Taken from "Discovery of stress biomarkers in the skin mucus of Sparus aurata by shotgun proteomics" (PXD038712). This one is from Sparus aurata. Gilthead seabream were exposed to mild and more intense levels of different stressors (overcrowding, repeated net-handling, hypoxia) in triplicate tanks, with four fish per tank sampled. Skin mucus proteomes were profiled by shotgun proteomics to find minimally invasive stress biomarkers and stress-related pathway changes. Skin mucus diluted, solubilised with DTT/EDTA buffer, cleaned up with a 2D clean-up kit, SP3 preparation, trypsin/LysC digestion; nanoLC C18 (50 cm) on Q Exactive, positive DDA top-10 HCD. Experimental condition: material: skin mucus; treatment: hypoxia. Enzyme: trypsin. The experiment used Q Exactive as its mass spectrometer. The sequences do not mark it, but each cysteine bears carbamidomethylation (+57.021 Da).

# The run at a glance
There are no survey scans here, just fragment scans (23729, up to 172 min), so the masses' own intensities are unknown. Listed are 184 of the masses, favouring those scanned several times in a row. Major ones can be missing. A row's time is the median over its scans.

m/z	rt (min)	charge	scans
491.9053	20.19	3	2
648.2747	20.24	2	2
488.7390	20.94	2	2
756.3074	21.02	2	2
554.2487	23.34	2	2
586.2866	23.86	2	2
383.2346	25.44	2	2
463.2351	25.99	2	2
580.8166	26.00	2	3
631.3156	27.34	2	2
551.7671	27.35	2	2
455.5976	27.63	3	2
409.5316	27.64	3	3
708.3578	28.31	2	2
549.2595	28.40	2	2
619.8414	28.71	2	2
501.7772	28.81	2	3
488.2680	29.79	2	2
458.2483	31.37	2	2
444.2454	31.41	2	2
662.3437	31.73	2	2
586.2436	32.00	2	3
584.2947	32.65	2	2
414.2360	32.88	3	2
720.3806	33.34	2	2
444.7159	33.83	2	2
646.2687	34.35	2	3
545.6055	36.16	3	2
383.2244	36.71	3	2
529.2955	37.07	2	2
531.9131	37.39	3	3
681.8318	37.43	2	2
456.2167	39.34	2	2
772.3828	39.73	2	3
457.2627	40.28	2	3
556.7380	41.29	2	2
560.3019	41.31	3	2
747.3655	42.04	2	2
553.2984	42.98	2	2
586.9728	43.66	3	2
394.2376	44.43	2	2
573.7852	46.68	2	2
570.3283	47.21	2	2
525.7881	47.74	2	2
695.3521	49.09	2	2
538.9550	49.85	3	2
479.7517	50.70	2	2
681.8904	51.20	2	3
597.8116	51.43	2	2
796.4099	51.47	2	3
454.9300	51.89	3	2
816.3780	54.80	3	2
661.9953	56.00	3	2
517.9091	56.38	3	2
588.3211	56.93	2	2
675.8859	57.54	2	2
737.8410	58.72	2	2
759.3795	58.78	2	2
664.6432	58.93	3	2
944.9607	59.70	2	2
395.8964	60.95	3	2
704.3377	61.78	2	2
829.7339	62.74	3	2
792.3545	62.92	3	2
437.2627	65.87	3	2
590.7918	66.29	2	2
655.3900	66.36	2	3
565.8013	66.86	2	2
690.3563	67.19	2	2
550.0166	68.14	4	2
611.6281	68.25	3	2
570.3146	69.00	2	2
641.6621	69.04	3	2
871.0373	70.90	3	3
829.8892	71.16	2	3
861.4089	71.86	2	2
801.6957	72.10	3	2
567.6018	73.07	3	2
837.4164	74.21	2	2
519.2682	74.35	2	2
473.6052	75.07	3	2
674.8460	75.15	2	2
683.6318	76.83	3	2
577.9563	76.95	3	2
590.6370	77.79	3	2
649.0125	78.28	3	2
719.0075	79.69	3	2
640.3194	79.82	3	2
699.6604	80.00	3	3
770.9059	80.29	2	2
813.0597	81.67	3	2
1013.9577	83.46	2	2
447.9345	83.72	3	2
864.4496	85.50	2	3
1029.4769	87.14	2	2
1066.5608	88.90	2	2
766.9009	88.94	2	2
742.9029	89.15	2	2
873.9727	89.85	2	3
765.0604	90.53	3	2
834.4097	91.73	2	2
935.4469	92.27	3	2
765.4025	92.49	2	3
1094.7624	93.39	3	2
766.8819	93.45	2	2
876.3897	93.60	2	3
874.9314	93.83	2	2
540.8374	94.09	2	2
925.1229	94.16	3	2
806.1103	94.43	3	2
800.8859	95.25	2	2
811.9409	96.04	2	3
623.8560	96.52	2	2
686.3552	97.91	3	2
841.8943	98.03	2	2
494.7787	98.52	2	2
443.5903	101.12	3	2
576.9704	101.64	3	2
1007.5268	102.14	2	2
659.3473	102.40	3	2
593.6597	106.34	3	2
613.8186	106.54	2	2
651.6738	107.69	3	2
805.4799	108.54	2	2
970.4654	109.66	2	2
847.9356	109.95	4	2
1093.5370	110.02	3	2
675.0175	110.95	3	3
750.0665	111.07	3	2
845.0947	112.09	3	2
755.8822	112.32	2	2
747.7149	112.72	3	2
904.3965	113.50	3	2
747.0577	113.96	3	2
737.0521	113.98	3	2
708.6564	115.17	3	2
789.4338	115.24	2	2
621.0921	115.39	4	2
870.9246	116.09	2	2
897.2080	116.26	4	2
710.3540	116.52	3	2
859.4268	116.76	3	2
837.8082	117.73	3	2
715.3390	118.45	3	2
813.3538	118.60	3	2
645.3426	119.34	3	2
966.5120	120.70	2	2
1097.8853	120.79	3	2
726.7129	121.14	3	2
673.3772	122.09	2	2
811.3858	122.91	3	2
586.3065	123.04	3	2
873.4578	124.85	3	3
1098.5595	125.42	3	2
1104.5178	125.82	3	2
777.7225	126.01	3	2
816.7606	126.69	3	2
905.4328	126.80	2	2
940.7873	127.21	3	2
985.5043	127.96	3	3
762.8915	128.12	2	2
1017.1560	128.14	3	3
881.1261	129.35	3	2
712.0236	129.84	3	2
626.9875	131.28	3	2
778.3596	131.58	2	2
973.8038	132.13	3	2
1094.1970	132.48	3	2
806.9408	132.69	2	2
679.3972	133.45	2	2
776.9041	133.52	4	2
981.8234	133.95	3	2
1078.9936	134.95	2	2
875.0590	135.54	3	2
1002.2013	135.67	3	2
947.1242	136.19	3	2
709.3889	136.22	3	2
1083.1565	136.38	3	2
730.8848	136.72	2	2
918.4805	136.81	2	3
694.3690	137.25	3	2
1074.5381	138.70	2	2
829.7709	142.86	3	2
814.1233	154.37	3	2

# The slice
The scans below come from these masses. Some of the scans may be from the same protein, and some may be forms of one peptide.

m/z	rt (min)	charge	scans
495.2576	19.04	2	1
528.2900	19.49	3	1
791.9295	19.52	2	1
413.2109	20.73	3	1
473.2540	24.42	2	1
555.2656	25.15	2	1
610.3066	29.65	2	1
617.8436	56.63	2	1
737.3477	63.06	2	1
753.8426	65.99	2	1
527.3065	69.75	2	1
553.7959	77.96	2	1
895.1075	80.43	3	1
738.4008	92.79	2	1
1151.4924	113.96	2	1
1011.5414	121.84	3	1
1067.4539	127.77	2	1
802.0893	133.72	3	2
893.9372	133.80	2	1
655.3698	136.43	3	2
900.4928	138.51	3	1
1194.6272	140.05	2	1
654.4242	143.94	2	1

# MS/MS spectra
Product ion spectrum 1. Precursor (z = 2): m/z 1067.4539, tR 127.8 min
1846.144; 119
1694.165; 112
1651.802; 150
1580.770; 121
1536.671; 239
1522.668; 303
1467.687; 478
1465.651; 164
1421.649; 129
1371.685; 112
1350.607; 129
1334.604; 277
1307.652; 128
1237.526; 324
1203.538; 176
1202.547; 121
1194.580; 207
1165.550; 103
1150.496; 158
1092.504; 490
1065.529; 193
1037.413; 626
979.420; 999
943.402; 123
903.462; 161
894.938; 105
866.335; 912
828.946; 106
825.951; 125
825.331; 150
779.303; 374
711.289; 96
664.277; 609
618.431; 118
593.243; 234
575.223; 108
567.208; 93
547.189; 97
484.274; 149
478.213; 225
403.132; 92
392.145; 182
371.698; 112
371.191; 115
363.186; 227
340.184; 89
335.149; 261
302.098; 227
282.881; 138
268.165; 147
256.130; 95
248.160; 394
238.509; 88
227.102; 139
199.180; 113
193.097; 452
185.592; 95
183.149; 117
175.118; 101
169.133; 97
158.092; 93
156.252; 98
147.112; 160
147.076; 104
Peptide: GYFDEGMNQILSDADDDTK
Conf.: 0.99
Source protein: Epiplakin 1 (EPPK1, A0A671YTV0)
Fragment matches: 147.11 y1, 248.16 y2, 363.19 y3, 478.21 y4, 593.24 y5, 664.28 y6, 779.30 y7, 866.34 y8, 979.42 y9, 1092.50 y10, 1334.60 y12, 1465.65 y13, 1522.67 y14, 1202.55 y11-H2O, 1203.54 y11-NH3, 193.10 a2, 302.10 internal DEG, 392.15 internal FDE

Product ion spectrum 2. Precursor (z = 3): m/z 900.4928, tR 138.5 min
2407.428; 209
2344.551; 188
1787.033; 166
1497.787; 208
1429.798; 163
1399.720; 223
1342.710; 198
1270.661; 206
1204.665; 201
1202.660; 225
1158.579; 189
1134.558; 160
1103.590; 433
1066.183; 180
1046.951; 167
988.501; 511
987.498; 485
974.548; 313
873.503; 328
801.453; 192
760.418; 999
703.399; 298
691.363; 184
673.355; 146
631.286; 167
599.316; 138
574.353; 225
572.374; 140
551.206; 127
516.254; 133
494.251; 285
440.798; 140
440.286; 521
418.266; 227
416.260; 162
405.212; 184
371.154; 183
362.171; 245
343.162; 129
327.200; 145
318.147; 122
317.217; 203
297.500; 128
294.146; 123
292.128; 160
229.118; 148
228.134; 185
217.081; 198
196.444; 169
Peptide: KPTLPYTPGTDVAGVVETIGEGVTAVK
Conf.: 0.90
Source protein: Crystallin, zeta (quinone reductase) (CRYZ, A0A671VR93)
Fragment matches: 317.22 y3, 418.27 y4, 574.35 y6, 703.40 y7, 760.42 y8, 873.50 y9, 974.55 y10, 1103.59 y11, 1202.66 y12, 1429.80 y15, 327.20 b3, 440.29 b4, 801.45 b7, 1270.66 b12, 1497.79 b15, 217.08 internal TD, 228.13 internal VAG, 229.12 internal VE, 343.16 internal DVAG, 362.17 internal PYT, 371.15 internal PGTD, 673.36 internal PTLPYT

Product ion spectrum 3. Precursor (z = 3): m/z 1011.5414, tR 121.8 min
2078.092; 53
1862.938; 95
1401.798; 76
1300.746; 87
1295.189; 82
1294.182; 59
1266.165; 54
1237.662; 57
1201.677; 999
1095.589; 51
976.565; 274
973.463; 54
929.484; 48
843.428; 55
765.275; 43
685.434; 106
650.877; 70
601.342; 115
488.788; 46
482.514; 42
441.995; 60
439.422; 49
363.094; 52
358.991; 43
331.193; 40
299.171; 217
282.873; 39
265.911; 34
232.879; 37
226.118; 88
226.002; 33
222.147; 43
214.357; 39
Peptide: VAQFGGPSVLTLCSDVTVPQPGHGQVLIR
Conf.: 0.90
Source protein: Crystallin, zeta (quinone reductase) (CRYZ, A0A671VR93)
Fragment matches: 685.43 y6, 976.57 y9, 488.79 y9 2+, 1201.68 y11, 601.34 y11 2+, 1300.75 y12, 650.88 y12 2+, 1401.80 y13, 1862.94 y17, 1095.59 y20 2+, 1294.18 y25 2+, 299.17 b3, 843.43 b9, 226.12 internal PQ, 363.09 internal CSD

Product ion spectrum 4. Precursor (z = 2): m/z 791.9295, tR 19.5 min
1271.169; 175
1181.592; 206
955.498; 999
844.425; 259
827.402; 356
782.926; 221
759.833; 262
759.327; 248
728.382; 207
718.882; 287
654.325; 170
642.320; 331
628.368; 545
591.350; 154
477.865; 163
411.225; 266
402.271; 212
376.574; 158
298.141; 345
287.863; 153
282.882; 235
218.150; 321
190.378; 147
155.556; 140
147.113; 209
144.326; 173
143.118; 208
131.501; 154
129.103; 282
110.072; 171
Peptide: AVAREDANKPEALAK
Conf.: 0.90
Source protein: Heterogeneous nuclear ribonucleoprotein A0 (HNRNPA0, A0A671YDI5)
Fragment matches: 147.11 y1, 218.15 y2, 402.27 y4, 628.37 y6, 642.32 b6, 827.40 b8, 955.50 b9, 1181.59 b11, 718.88 b14 2+, 129.10 y1-H2O, 143.12 a2, 782.93 prec-H2O 2+, 298.14 internal PEA, 411.23 internal PEAL

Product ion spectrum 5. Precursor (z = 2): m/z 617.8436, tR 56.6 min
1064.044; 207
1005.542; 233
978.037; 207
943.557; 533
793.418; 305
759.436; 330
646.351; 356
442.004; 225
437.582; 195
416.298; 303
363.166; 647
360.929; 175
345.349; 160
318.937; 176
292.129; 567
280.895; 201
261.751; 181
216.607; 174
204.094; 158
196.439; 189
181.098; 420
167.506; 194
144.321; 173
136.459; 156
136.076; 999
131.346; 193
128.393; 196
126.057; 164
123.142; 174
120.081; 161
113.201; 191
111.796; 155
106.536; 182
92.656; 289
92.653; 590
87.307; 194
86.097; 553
Peptide: YQAILDDLRK
Conf.: 0.99
Source protein: Keratin 18a, tandem duplicate 1 (LOC115585319, A0A671U6B7) (or a close relative)
Fragment matches: 416.30 y3, 646.35 y5, 759.44 y6, 943.56 y8, 292.13 b2, 363.17 b3, 86.10 Imm-L/I, 136.08 Imm-Y

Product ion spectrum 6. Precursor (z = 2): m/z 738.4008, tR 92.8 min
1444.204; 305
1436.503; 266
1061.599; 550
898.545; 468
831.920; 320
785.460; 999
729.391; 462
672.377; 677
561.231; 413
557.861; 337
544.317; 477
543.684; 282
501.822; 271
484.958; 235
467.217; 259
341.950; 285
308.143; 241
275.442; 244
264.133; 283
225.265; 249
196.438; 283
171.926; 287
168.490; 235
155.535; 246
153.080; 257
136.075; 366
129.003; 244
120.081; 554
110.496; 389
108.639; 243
Peptide: QGTQYLLQAAGLGR
Conf.: 0.90
Source protein: Solute carrier family 12 member 2 (SLC12A2, A0A671XM00)
Fragment matches: 544.32 y6, 672.38 y7, 785.46 y8, 898.55 y9, 1061.60 y10, 561.23 b5-NH3, 729.39 prec-H2O 2+, 136.08 Imm-Y

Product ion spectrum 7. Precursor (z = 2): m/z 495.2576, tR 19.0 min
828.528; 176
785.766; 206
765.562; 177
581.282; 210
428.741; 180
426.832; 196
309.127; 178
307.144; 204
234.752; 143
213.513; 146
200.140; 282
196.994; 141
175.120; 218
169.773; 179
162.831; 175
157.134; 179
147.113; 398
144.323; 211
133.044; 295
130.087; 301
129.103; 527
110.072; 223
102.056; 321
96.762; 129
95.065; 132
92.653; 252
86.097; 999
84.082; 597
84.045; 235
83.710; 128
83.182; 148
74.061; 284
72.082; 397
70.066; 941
Peptide: no peptide assigned

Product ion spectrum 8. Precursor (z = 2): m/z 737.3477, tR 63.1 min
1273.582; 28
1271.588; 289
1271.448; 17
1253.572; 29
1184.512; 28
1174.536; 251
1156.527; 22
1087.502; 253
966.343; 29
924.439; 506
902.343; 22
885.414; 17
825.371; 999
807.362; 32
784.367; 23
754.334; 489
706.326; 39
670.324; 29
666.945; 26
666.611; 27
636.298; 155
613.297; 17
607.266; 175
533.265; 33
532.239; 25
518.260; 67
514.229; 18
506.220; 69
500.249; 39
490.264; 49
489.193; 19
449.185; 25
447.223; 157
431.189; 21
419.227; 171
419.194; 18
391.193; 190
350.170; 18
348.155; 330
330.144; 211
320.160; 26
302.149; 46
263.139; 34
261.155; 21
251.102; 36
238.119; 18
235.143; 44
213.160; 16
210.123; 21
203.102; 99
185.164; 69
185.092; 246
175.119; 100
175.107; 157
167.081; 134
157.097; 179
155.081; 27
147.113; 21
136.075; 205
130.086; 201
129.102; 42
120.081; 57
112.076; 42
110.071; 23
Peptide: TTPSYVAFTDSER
Conf.: 0.99
Source protein: Heat shock protein 8 (HSPA8, A0A671U983)
Fragment matches: 175.12 y1, 391.19 y3, 506.22 y4, 607.27 y5, 754.33 y6, 825.37 y7, 924.44 y8, 1087.50 y9, 1174.54 y10, 1271.59 y11, 636.30 y11 2+, 203.10 b2, 489.19 y4-NH3, 807.36 y7-H2O, 1156.53 y10-H2O, 1253.57 y11-H2O, 185.09 b2-H2O, 532.24 b5-H2O, 175.11 a2, 235.14 internal YV-CO, 251.10 internal SY, 263.14 internal YV, 302.15 internal AFT-H2O, 320.16 internal AFT, 330.14 internal PSY-H2O, 348.16 internal PSY, 350.17 internal SYV, 419.23 internal VAFT, 447.22 internal PSYV, 518.26 internal PSYVA, 120.08 Imm-F, 136.08 Imm-Y

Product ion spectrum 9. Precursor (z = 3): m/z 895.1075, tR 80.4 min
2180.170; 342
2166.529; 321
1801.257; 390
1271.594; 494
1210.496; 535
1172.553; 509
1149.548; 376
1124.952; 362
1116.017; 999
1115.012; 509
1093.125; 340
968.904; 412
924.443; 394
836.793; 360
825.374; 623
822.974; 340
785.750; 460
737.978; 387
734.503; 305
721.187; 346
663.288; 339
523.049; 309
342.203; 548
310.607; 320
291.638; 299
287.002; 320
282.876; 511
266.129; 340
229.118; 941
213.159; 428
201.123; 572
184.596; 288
Against scan 8, the neutral mass is about 1209.62 Da heavier. Shared peaks include scan 8's y7, y8 and y11.
Peptide: VEIIANDQGNRTTPSYVAFTDSER
Conf.: 0.90
Source protein: Heat shock protein 8 (HSPA8, A0A671U983)
Fragment matches: 825.37 y7, 924.44 y8, 1271.59 y11, 1115.01 y20 2+, 229.12 b2, 342.20 b3, 201.12 a2

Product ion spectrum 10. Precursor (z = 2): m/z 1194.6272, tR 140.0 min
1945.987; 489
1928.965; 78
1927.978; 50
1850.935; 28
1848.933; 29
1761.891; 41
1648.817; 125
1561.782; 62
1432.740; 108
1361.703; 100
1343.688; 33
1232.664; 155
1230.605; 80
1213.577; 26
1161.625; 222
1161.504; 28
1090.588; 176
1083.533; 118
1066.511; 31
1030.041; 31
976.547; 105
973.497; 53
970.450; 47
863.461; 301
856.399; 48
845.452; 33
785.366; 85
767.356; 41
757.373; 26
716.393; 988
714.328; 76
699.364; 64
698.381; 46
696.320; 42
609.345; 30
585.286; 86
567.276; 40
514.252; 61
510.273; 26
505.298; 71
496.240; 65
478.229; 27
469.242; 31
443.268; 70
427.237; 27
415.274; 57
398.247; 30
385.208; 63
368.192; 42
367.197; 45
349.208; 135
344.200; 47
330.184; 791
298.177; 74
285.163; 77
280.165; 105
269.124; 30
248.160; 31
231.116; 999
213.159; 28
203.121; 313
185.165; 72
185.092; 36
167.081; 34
Peptide: VMVIPSLSEAEAANLFPNGVTTK
Conf.: 0.99
Source protein: Peroxiredoxin-6 (prdx6, A0A671V7L5)
Fragment matches: 248.16 y2, 349.21 y3, 505.30 y5, 716.39 y7, 863.46 y8, 976.55 y9, 1090.59 y10, 1161.63 y11, 1232.66 y12, 1361.70 y13, 1432.74 y14, 1561.78 y15, 1648.82 y16, 1761.89 y17, 1848.93 y18, 1945.99 y19, 973.50 y19 2+, 1030.04 y20 2+, 231.12 b2, 330.18 b3, 443.27 b4, 698.38 y7-H2O, 699.36 y7-NH3, 845.45 y8-H2O, 1343.69 y13-H2O, 1927.98 y19-H2O, 1928.97 y19-NH3, 609.35 b6-H2O, 203.12 a2, 415.27 a4, 167.08 internal PS-H2O, 185.09 internal PS, 185.17 internal VI-CO, 213.16 internal VI, 269.12 internal PNG, 280.17 internal IPS-H2O, 298.18 internal IPS, 344.20 internal MVI, 368.19 internal PNGV, 385.21 internal PSLS, 469.24 internal PNGVT, 514.25 internal PSLSE, 585.29 internal PSLSEA

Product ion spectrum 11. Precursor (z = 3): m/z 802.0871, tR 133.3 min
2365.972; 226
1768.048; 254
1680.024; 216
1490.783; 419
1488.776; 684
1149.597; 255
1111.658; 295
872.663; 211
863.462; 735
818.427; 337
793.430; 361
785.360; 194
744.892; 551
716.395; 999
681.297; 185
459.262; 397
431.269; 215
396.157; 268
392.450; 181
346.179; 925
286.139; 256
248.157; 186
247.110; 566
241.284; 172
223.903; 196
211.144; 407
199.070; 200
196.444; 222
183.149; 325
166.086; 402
Against scan 10, the neutral mass is about 16.00 Da heavier. The peaks in common include that scan's y2, y7 and y8. Shifted by that mass: that scan's b2 to 247.11, b3 to 346.18, b4 to 459.26.
Peptide: VM[Oxidation]VIPSLSEAEAANLFPNGVTTK
Conf.: 0.90
Source protein: Peroxiredoxin-6 (prdx6, A0A671V7L5)
Fragment matches: 248.16 y2, 716.40 y7, 863.46 y8, 247.11 b2, 346.18 b3, 459.26 b4, 431.27 a4

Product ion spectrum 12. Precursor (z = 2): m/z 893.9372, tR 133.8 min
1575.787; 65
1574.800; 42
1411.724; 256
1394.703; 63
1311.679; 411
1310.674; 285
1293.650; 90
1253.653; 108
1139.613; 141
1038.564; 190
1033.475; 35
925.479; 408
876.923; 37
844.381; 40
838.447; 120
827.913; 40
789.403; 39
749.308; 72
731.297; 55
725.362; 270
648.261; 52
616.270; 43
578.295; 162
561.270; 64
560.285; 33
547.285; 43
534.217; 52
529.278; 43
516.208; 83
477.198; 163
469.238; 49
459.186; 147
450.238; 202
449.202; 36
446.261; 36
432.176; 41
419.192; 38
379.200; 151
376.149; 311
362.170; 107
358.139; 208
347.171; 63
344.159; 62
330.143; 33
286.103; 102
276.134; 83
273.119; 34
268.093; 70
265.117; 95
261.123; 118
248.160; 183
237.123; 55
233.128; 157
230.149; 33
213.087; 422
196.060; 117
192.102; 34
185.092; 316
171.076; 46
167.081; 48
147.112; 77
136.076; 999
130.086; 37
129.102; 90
Peptide: DPYTGNTISLFQAMTK
Conf.: 0.99
Source protein: Epiplakin 1 (EPPK1, A0A671YTV0)
Fragment matches: 147.11 y1, 248.16 y2, 379.20 y3, 450.24 y4, 578.30 y5, 725.36 y6, 838.45 y7, 925.48 y8, 1038.56 y9, 1139.61 y10, 1253.65 y11, 1310.67 y12, 1411.72 y13, 213.09 b2, 376.15 b3, 477.20 b4, 534.22 b5, 648.26 b6, 749.31 b7, 129.10 y1-H2O, 130.09 y1-NH3, 230.15 y2-H2O, 362.17 y3-NH3, 560.29 y5-H2O, 561.27 y5-NH3, 1293.65 y12-NH3, 1394.70 y13-NH3, 827.91 y15-NH3 2+, 358.14 b3-H2O, 459.19 b4-H2O, 516.21 b5-H2O, 731.30 b7-H2O, 844.38 b8-H2O, 185.09 a2, 449.20 a4, 233.13 internal PY-CO, 237.12 internal YT-CO, 261.12 internal PY, 265.12 internal YT, 273.12 internal TGN, 276.13 internal FQ, 347.17 internal FQA, 419.19 internal PYTG, 136.08 Imm-Y, 1311.68 y12 isotope

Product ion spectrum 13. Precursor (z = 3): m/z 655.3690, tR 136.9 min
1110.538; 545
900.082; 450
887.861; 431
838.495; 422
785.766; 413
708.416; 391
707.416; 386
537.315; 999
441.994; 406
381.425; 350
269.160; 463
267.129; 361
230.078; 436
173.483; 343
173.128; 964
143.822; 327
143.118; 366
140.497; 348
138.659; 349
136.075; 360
Peptide: DNNLLGKFELIGIPPAPR
Conf.: 0.60
Source protein: a variant or close relative of Heat shock protein 8 (HSPA8, A0A671U983), if the peptide is right
Fragment matches: 537.32 y5, 269.16 y5 2+, 707.42 y7, 230.08 b2

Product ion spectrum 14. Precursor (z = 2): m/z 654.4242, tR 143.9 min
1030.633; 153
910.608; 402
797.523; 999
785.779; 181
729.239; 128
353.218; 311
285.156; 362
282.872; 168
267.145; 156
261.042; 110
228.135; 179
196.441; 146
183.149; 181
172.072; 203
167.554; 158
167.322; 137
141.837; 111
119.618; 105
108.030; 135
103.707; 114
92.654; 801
Peptide: LNGILPLVSLLR
Conf.: 0.90
Source protein: Plakophilin 1b (PKP1, A0A671YUV4)
Fragment matches: 797.52 y7, 910.61 y8, 228.14 b2, 285.16 b3, 267.15 b3-H2O, 172.07 internal NG

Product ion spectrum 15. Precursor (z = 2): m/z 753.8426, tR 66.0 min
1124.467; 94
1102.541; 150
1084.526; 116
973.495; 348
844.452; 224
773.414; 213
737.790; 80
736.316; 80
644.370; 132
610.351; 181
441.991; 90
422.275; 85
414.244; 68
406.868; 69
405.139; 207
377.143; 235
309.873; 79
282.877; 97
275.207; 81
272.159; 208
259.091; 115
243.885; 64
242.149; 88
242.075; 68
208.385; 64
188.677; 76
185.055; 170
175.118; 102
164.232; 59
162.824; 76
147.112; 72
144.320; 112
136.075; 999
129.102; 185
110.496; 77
Peptide: SN[Ammonia-loss]GYEEAYSTFKK
Conf.: 0.75
Source protein: Lissencephaly-1 homolog (pafah1b1, A0A671X6F5), if the peptide is right
Fragment matches: 147.11 y1, 275.21 y2, 422.28 y3, 610.35 y5, 773.41 y6, 844.45 y7, 973.50 y8, 1102.54 y9, 185.06 b2, 242.08 b3, 405.14 b4, 129.10 y1-H2O, 1084.53 y9-H2O, 377.14 a4, 259.09 internal EE, 136.08 Imm-Y

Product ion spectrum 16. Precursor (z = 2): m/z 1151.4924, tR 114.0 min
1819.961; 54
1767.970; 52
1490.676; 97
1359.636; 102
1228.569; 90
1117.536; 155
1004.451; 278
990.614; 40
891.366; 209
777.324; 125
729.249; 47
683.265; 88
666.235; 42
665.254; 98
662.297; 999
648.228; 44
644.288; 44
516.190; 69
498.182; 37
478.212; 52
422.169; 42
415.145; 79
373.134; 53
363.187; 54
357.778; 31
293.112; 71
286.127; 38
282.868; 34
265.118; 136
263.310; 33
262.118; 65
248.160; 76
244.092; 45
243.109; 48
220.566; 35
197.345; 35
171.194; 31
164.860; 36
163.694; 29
Peptide: EYFNEEMNQILNDPSDDTK
Conf.: 0.99
Source protein: Epiplakin 1 (EPPK1, A0A671YTV0)
Fragment matches: 248.16 y2, 363.19 y3, 478.21 y4, 662.30 y6, 777.32 y7, 891.37 y8, 1004.45 y9, 1117.54 y10, 1359.64 y12, 1490.68 y13, 293.11 b2, 683.27 b5, 644.29 y6-H2O, 1228.57 y11-NH3, 422.17 b3-H2O, 665.25 b5-H2O, 666.24 b5-NH3, 265.12 a2, 243.11 internal NQ, 244.09 internal NE, 262.12 internal FN, 373.13 internal NEE, 415.15 internal DPSD, 516.19 internal PSDDT

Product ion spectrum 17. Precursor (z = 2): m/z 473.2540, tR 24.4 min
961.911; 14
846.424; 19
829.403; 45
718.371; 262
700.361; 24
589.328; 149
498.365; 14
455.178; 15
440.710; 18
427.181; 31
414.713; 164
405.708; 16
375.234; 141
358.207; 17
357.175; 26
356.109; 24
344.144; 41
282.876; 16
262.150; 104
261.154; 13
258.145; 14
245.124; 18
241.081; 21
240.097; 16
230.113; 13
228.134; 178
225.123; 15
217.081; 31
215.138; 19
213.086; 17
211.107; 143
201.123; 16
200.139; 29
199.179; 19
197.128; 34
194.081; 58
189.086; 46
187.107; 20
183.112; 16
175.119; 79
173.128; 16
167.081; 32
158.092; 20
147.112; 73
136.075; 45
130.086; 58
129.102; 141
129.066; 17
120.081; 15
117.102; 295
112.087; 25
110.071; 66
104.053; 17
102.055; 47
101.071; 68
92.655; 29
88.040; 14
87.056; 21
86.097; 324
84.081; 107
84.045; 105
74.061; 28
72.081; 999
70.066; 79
Peptide: VQEDVISR
Conf.: 0.99
Source protein: Myosin tail domain-containing protein (LOC115593208, A0A671VLB5)
Fragment matches: 175.12 y1, 262.15 y2, 375.23 y3, 589.33 y5, 718.37 y6, 846.42 y7, 228.13 b2, 357.18 b3, 158.09 y1-NH3, 245.12 y2-NH3, 358.21 y3-NH3, 700.36 y6-H2O, 829.40 y7-NH3, 414.71 y7-H2O 2+, 211.11 b2-NH3, 455.18 b4-NH3, 200.14 a2, 173.13 internal IS-CO, 183.11 internal IS-H2O, 201.12 internal IS, 344.14 internal EDV, 72.08 Imm-V, 84.05 Imm-E-H2O, 86.10 Imm-L/I, 88.04 Imm-D, 101.07 Imm-Q, 102.06 Imm-E, 112.09 Imm-R-NH3

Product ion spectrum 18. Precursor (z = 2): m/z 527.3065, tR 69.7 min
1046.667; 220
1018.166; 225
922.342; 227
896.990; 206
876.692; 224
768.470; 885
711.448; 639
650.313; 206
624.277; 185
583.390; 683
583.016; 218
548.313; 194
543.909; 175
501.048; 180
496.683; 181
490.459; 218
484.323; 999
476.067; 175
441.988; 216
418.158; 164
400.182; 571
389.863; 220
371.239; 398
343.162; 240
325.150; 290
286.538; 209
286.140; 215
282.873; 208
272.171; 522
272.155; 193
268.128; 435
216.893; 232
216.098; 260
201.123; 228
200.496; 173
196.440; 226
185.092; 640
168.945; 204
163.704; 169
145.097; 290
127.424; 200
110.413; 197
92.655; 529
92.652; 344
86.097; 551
Peptide: unknown

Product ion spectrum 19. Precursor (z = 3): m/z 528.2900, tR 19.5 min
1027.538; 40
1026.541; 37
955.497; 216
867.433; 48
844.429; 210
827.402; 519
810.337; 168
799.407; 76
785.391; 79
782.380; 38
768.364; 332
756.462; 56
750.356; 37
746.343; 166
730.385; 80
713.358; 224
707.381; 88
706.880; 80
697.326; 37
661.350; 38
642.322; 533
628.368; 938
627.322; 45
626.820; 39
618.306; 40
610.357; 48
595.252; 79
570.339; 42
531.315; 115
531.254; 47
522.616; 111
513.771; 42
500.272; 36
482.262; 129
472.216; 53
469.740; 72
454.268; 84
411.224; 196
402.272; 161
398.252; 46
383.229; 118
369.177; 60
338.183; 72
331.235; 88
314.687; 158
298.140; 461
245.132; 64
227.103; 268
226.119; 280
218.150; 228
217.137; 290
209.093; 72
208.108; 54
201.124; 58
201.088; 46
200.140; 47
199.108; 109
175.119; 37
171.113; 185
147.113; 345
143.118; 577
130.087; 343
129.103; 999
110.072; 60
The same neutral mass as scan 4, at another charge and at about the same time. The peaks in common include that scan's b6, b8, b9, y1, y2, y4 and y6.
Peptide: AVAREDANKPEALAK
Conf.: 0.99
Source protein: Heterogeneous nuclear ribonucleoprotein A0 (HNRNPA0, A0A671YDI5)
Fragment matches: 147.11 y1, 218.15 y2, 331.24 y3, 402.27 y4, 531.32 y5, 628.37 y6, 314.69 y6 2+, 756.46 y7, 706.88 y13 2+, 171.11 b2, 398.25 b4, 642.32 b6, 713.36 b7, 827.40 b8, 955.50 b9, 626.82 b12 2+, 129.10 y1-H2O, 130.09 y1-NH3, 200.14 y2-H2O, 201.12 y2-NH3, 610.36 y6-H2O, 469.74 b9-NH3 2+, 618.31 b12-NH3 2+, 143.12 a2, 799.41 a8, 522.62 prec-NH3 3+, 199.11 internal PE-CO, 201.09 internal EA, 209.09 internal PE-H2O, 227.10 internal PE, 298.14 internal PEA, 411.22 internal PEAL, 472.22 internal ARED, 482.26 internal PEALA, 627.32 b12 2+ isotope, 707.38 y13 2+ isotope

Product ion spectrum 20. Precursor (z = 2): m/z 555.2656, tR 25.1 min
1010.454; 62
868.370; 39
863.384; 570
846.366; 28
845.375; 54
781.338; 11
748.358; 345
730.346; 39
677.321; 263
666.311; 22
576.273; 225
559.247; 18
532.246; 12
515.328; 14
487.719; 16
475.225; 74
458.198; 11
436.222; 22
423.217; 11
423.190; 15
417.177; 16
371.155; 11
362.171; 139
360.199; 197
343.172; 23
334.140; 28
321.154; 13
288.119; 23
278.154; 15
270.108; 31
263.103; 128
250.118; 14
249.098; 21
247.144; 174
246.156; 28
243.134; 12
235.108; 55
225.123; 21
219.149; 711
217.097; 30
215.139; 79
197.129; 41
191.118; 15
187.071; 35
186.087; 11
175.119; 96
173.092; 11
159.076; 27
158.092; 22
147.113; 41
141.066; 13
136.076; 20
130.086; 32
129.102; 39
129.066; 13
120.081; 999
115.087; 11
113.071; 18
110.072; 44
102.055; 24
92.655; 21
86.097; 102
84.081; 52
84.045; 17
Peptide: VFDATTDNAR
Conf.: 0.99
Source protein: Keratin 18a, tandem duplicate 1 (LOC115585319, A0A671U6B7) (or a close relative)
Fragment matches: 175.12 y1, 246.16 y2, 360.20 y3, 475.23 y4, 576.27 y5, 677.32 y6, 748.36 y7, 863.38 y8, 1010.45 y9, 247.14 b2, 362.17 b3, 158.09 y1-NH3, 343.17 y3-NH3, 458.20 y4-NH3, 559.25 y5-NH3, 730.35 y7-H2O, 845.38 y8-H2O, 423.19 y8-H2O 2+, 846.37 b8-H2O, 219.15 a2, 159.08 internal DA-CO, 173.09 internal AT, 186.09 internal NA, 187.07 internal DA, 235.11 internal FD-CO, 263.10 internal FD, 270.11 internal DAT-H2O, 288.12 internal DAT, 334.14 internal FDA, 120.08 Imm-F

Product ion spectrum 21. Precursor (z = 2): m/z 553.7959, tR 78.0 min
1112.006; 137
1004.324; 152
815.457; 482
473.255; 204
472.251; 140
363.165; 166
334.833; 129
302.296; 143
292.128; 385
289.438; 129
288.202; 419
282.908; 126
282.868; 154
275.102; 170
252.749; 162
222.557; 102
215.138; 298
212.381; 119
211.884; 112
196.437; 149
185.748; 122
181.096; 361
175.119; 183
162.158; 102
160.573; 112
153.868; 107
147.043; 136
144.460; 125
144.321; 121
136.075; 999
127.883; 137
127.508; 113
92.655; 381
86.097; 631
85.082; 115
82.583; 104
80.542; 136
Relative to scan 5, the neutral mass is about 128.10 Da lighter. Shared peaks include scan 5's b2 and b3. Moved by the same mass: scan 5's y3 to 288.20 (y2 here), y8 to 815.46 (y7 here).
Peptide: YQAILDDLR
Conf.: 0.98
Source protein: Keratin 18a, tandem duplicate 1 (LOC115585319, A0A671U6B7) (or a close relative)
Fragment matches: 175.12 y1, 288.20 y2, 815.46 y7, 292.13 b2, 363.17 b3, 275.10 b2-NH3, 86.10 Imm-L/I, 136.08 Imm-Y

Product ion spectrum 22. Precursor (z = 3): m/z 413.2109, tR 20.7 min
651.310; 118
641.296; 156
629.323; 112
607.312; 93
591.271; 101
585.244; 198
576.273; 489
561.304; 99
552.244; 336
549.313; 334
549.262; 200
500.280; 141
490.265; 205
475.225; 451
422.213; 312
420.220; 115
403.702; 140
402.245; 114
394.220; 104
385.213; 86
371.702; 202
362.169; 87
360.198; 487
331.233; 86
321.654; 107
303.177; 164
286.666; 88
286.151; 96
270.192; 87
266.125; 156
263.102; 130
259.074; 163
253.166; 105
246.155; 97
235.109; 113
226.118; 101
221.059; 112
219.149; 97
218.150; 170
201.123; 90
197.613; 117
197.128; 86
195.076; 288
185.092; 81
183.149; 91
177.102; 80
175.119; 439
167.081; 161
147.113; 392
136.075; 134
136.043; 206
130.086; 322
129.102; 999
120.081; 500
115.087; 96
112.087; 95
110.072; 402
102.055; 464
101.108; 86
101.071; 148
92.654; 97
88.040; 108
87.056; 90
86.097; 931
Against scan 20, the neutral mass is about 128.09 Da heavier. Recurring here: scan 20's y1, y2, y3, y4 and y5. Shifted by that mass: scan 20's b3 to 490.27 (b4 here).
Peptide: KVFDATTDNAR
Conf.: 0.99
Source protein: Keratin 18a, tandem duplicate 1 (LOC115585319, A0A671U6B7) (or a close relative)
Fragment matches: 175.12 y1, 246.16 y2, 360.20 y3, 475.23 y4, 576.27 y5, 490.27 b4, 561.30 b5, 101.11 a1, 362.17 internal VFD, 87.06 Imm-N, 88.04 Imm-D, 112.09 Imm-R-NH3, 120.08 Imm-F

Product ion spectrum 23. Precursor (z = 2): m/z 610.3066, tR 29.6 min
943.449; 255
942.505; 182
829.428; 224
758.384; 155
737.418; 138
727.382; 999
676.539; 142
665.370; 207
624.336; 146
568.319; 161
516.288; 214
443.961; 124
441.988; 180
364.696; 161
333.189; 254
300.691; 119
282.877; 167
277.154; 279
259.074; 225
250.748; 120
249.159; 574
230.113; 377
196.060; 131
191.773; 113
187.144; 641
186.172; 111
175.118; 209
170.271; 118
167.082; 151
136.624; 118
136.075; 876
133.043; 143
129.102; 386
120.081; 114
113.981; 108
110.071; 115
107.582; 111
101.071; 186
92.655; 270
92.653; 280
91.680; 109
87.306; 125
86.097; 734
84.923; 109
Peptide: YLTDPNNQVR
Conf.: 0.90
Source protein: Uncharacterized protein (ppp4r1l, A0A671U3J2)
Fragment matches: 175.12 y1, 516.29 y4, 727.38 y6, 943.45 y8, 277.15 b2, 249.16 a2, 86.10 Imm-L/I, 101.07 Imm-Q, 136.08 Imm-Y

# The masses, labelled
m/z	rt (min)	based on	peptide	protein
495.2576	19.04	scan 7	unknown	-
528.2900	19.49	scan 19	AVAREDANKPEALAK	HNRNPA0
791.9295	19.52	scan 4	AVAREDANKPEALAK	HNRNPA0
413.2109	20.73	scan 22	KVFDATTDNAR	Keratin 18a, tandem duplicate 1 (A0A671U6B7) (or a close relative)
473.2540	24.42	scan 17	VQEDVISR	Myosin tail domain-containing protein (A0A671VLB5)
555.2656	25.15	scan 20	VFDATTDNAR	Keratin 18a, tandem duplicate 1 (A0A671U6B7) (or a close relative)
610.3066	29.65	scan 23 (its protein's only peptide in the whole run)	YLTDPNNQVR	ppp4r1l (rests on one peptide)
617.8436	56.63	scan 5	YQAILDDLRK	Keratin 18a, tandem duplicate 1 (A0A671U6B7) (or a close relative)
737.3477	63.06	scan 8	TTPSYVAFTDSER	HSPA8
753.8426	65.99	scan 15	SN[Ammonia-loss]GYEEAYSTFKK (uncertain)	pafah1b1, if the peptide is right
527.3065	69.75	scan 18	unknown	-
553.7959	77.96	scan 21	YQAILDDLR	Keratin 18a, tandem duplicate 1 (A0A671U6B7) (or a close relative)
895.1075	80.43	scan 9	VEIIANDQGNRTTPSYVAFTDSER	HSPA8
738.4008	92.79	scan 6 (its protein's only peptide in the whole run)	QGTQYLLQAAGLGR	SLC12A2 (rests on one peptide)
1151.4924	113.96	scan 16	EYFNEEMNQILNDPSDDTK	EPPK1
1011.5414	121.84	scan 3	VAQFGGPSVLTLCSDVTVPQPGHGQVLIR	CRYZ
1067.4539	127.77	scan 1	GYFDEGMNQILSDADDDTK	EPPK1
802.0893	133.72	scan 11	VM[Oxidation]VIPSLSEAEAANLFPNGVTTK	prdx6
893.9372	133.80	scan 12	DPYTGNTISLFQAMTK	EPPK1
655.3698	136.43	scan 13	DNNLLGKFELIGIPPAPR (uncertain)	a variant or close relative of HSPA8, if the peptide is right
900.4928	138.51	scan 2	KPTLPYTPGTDVAGVVETIGEGVTAVK	CRYZ
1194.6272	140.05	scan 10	VMVIPSLSEAEAANLFPNGVTTK	prdx6
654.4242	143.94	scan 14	LNGILPLVSLLR	PKP1

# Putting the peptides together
- Scans 1, 12 and 16: 3 peptides of Epiplakin 1 (EPPK1, A0A671YTV0). These scans cover residues 435-453, 1416-1434 and 1683-1698 of its 3396 residues.
- Scans 2 and 3: 2 peptides of Crystallin, zeta (quinone reductase) (CRYZ, A0A671VR93). These scans cover residues 13-41 and 62-88 of its 329 residues.
- Scans 5, 20, 21 and 22: 4 peptides of Keratin 18a, tandem duplicate 1 (LOC115585319, A0A671U6B7). These scans cover residues 130-150 of its 427 residues.
- Scans 8 and 9: 2 peptides of Heat shock protein 8 (HSPA8, A0A671U983). These scans cover residues 26-49 of its 665 residues. Scan 13 may belong here too.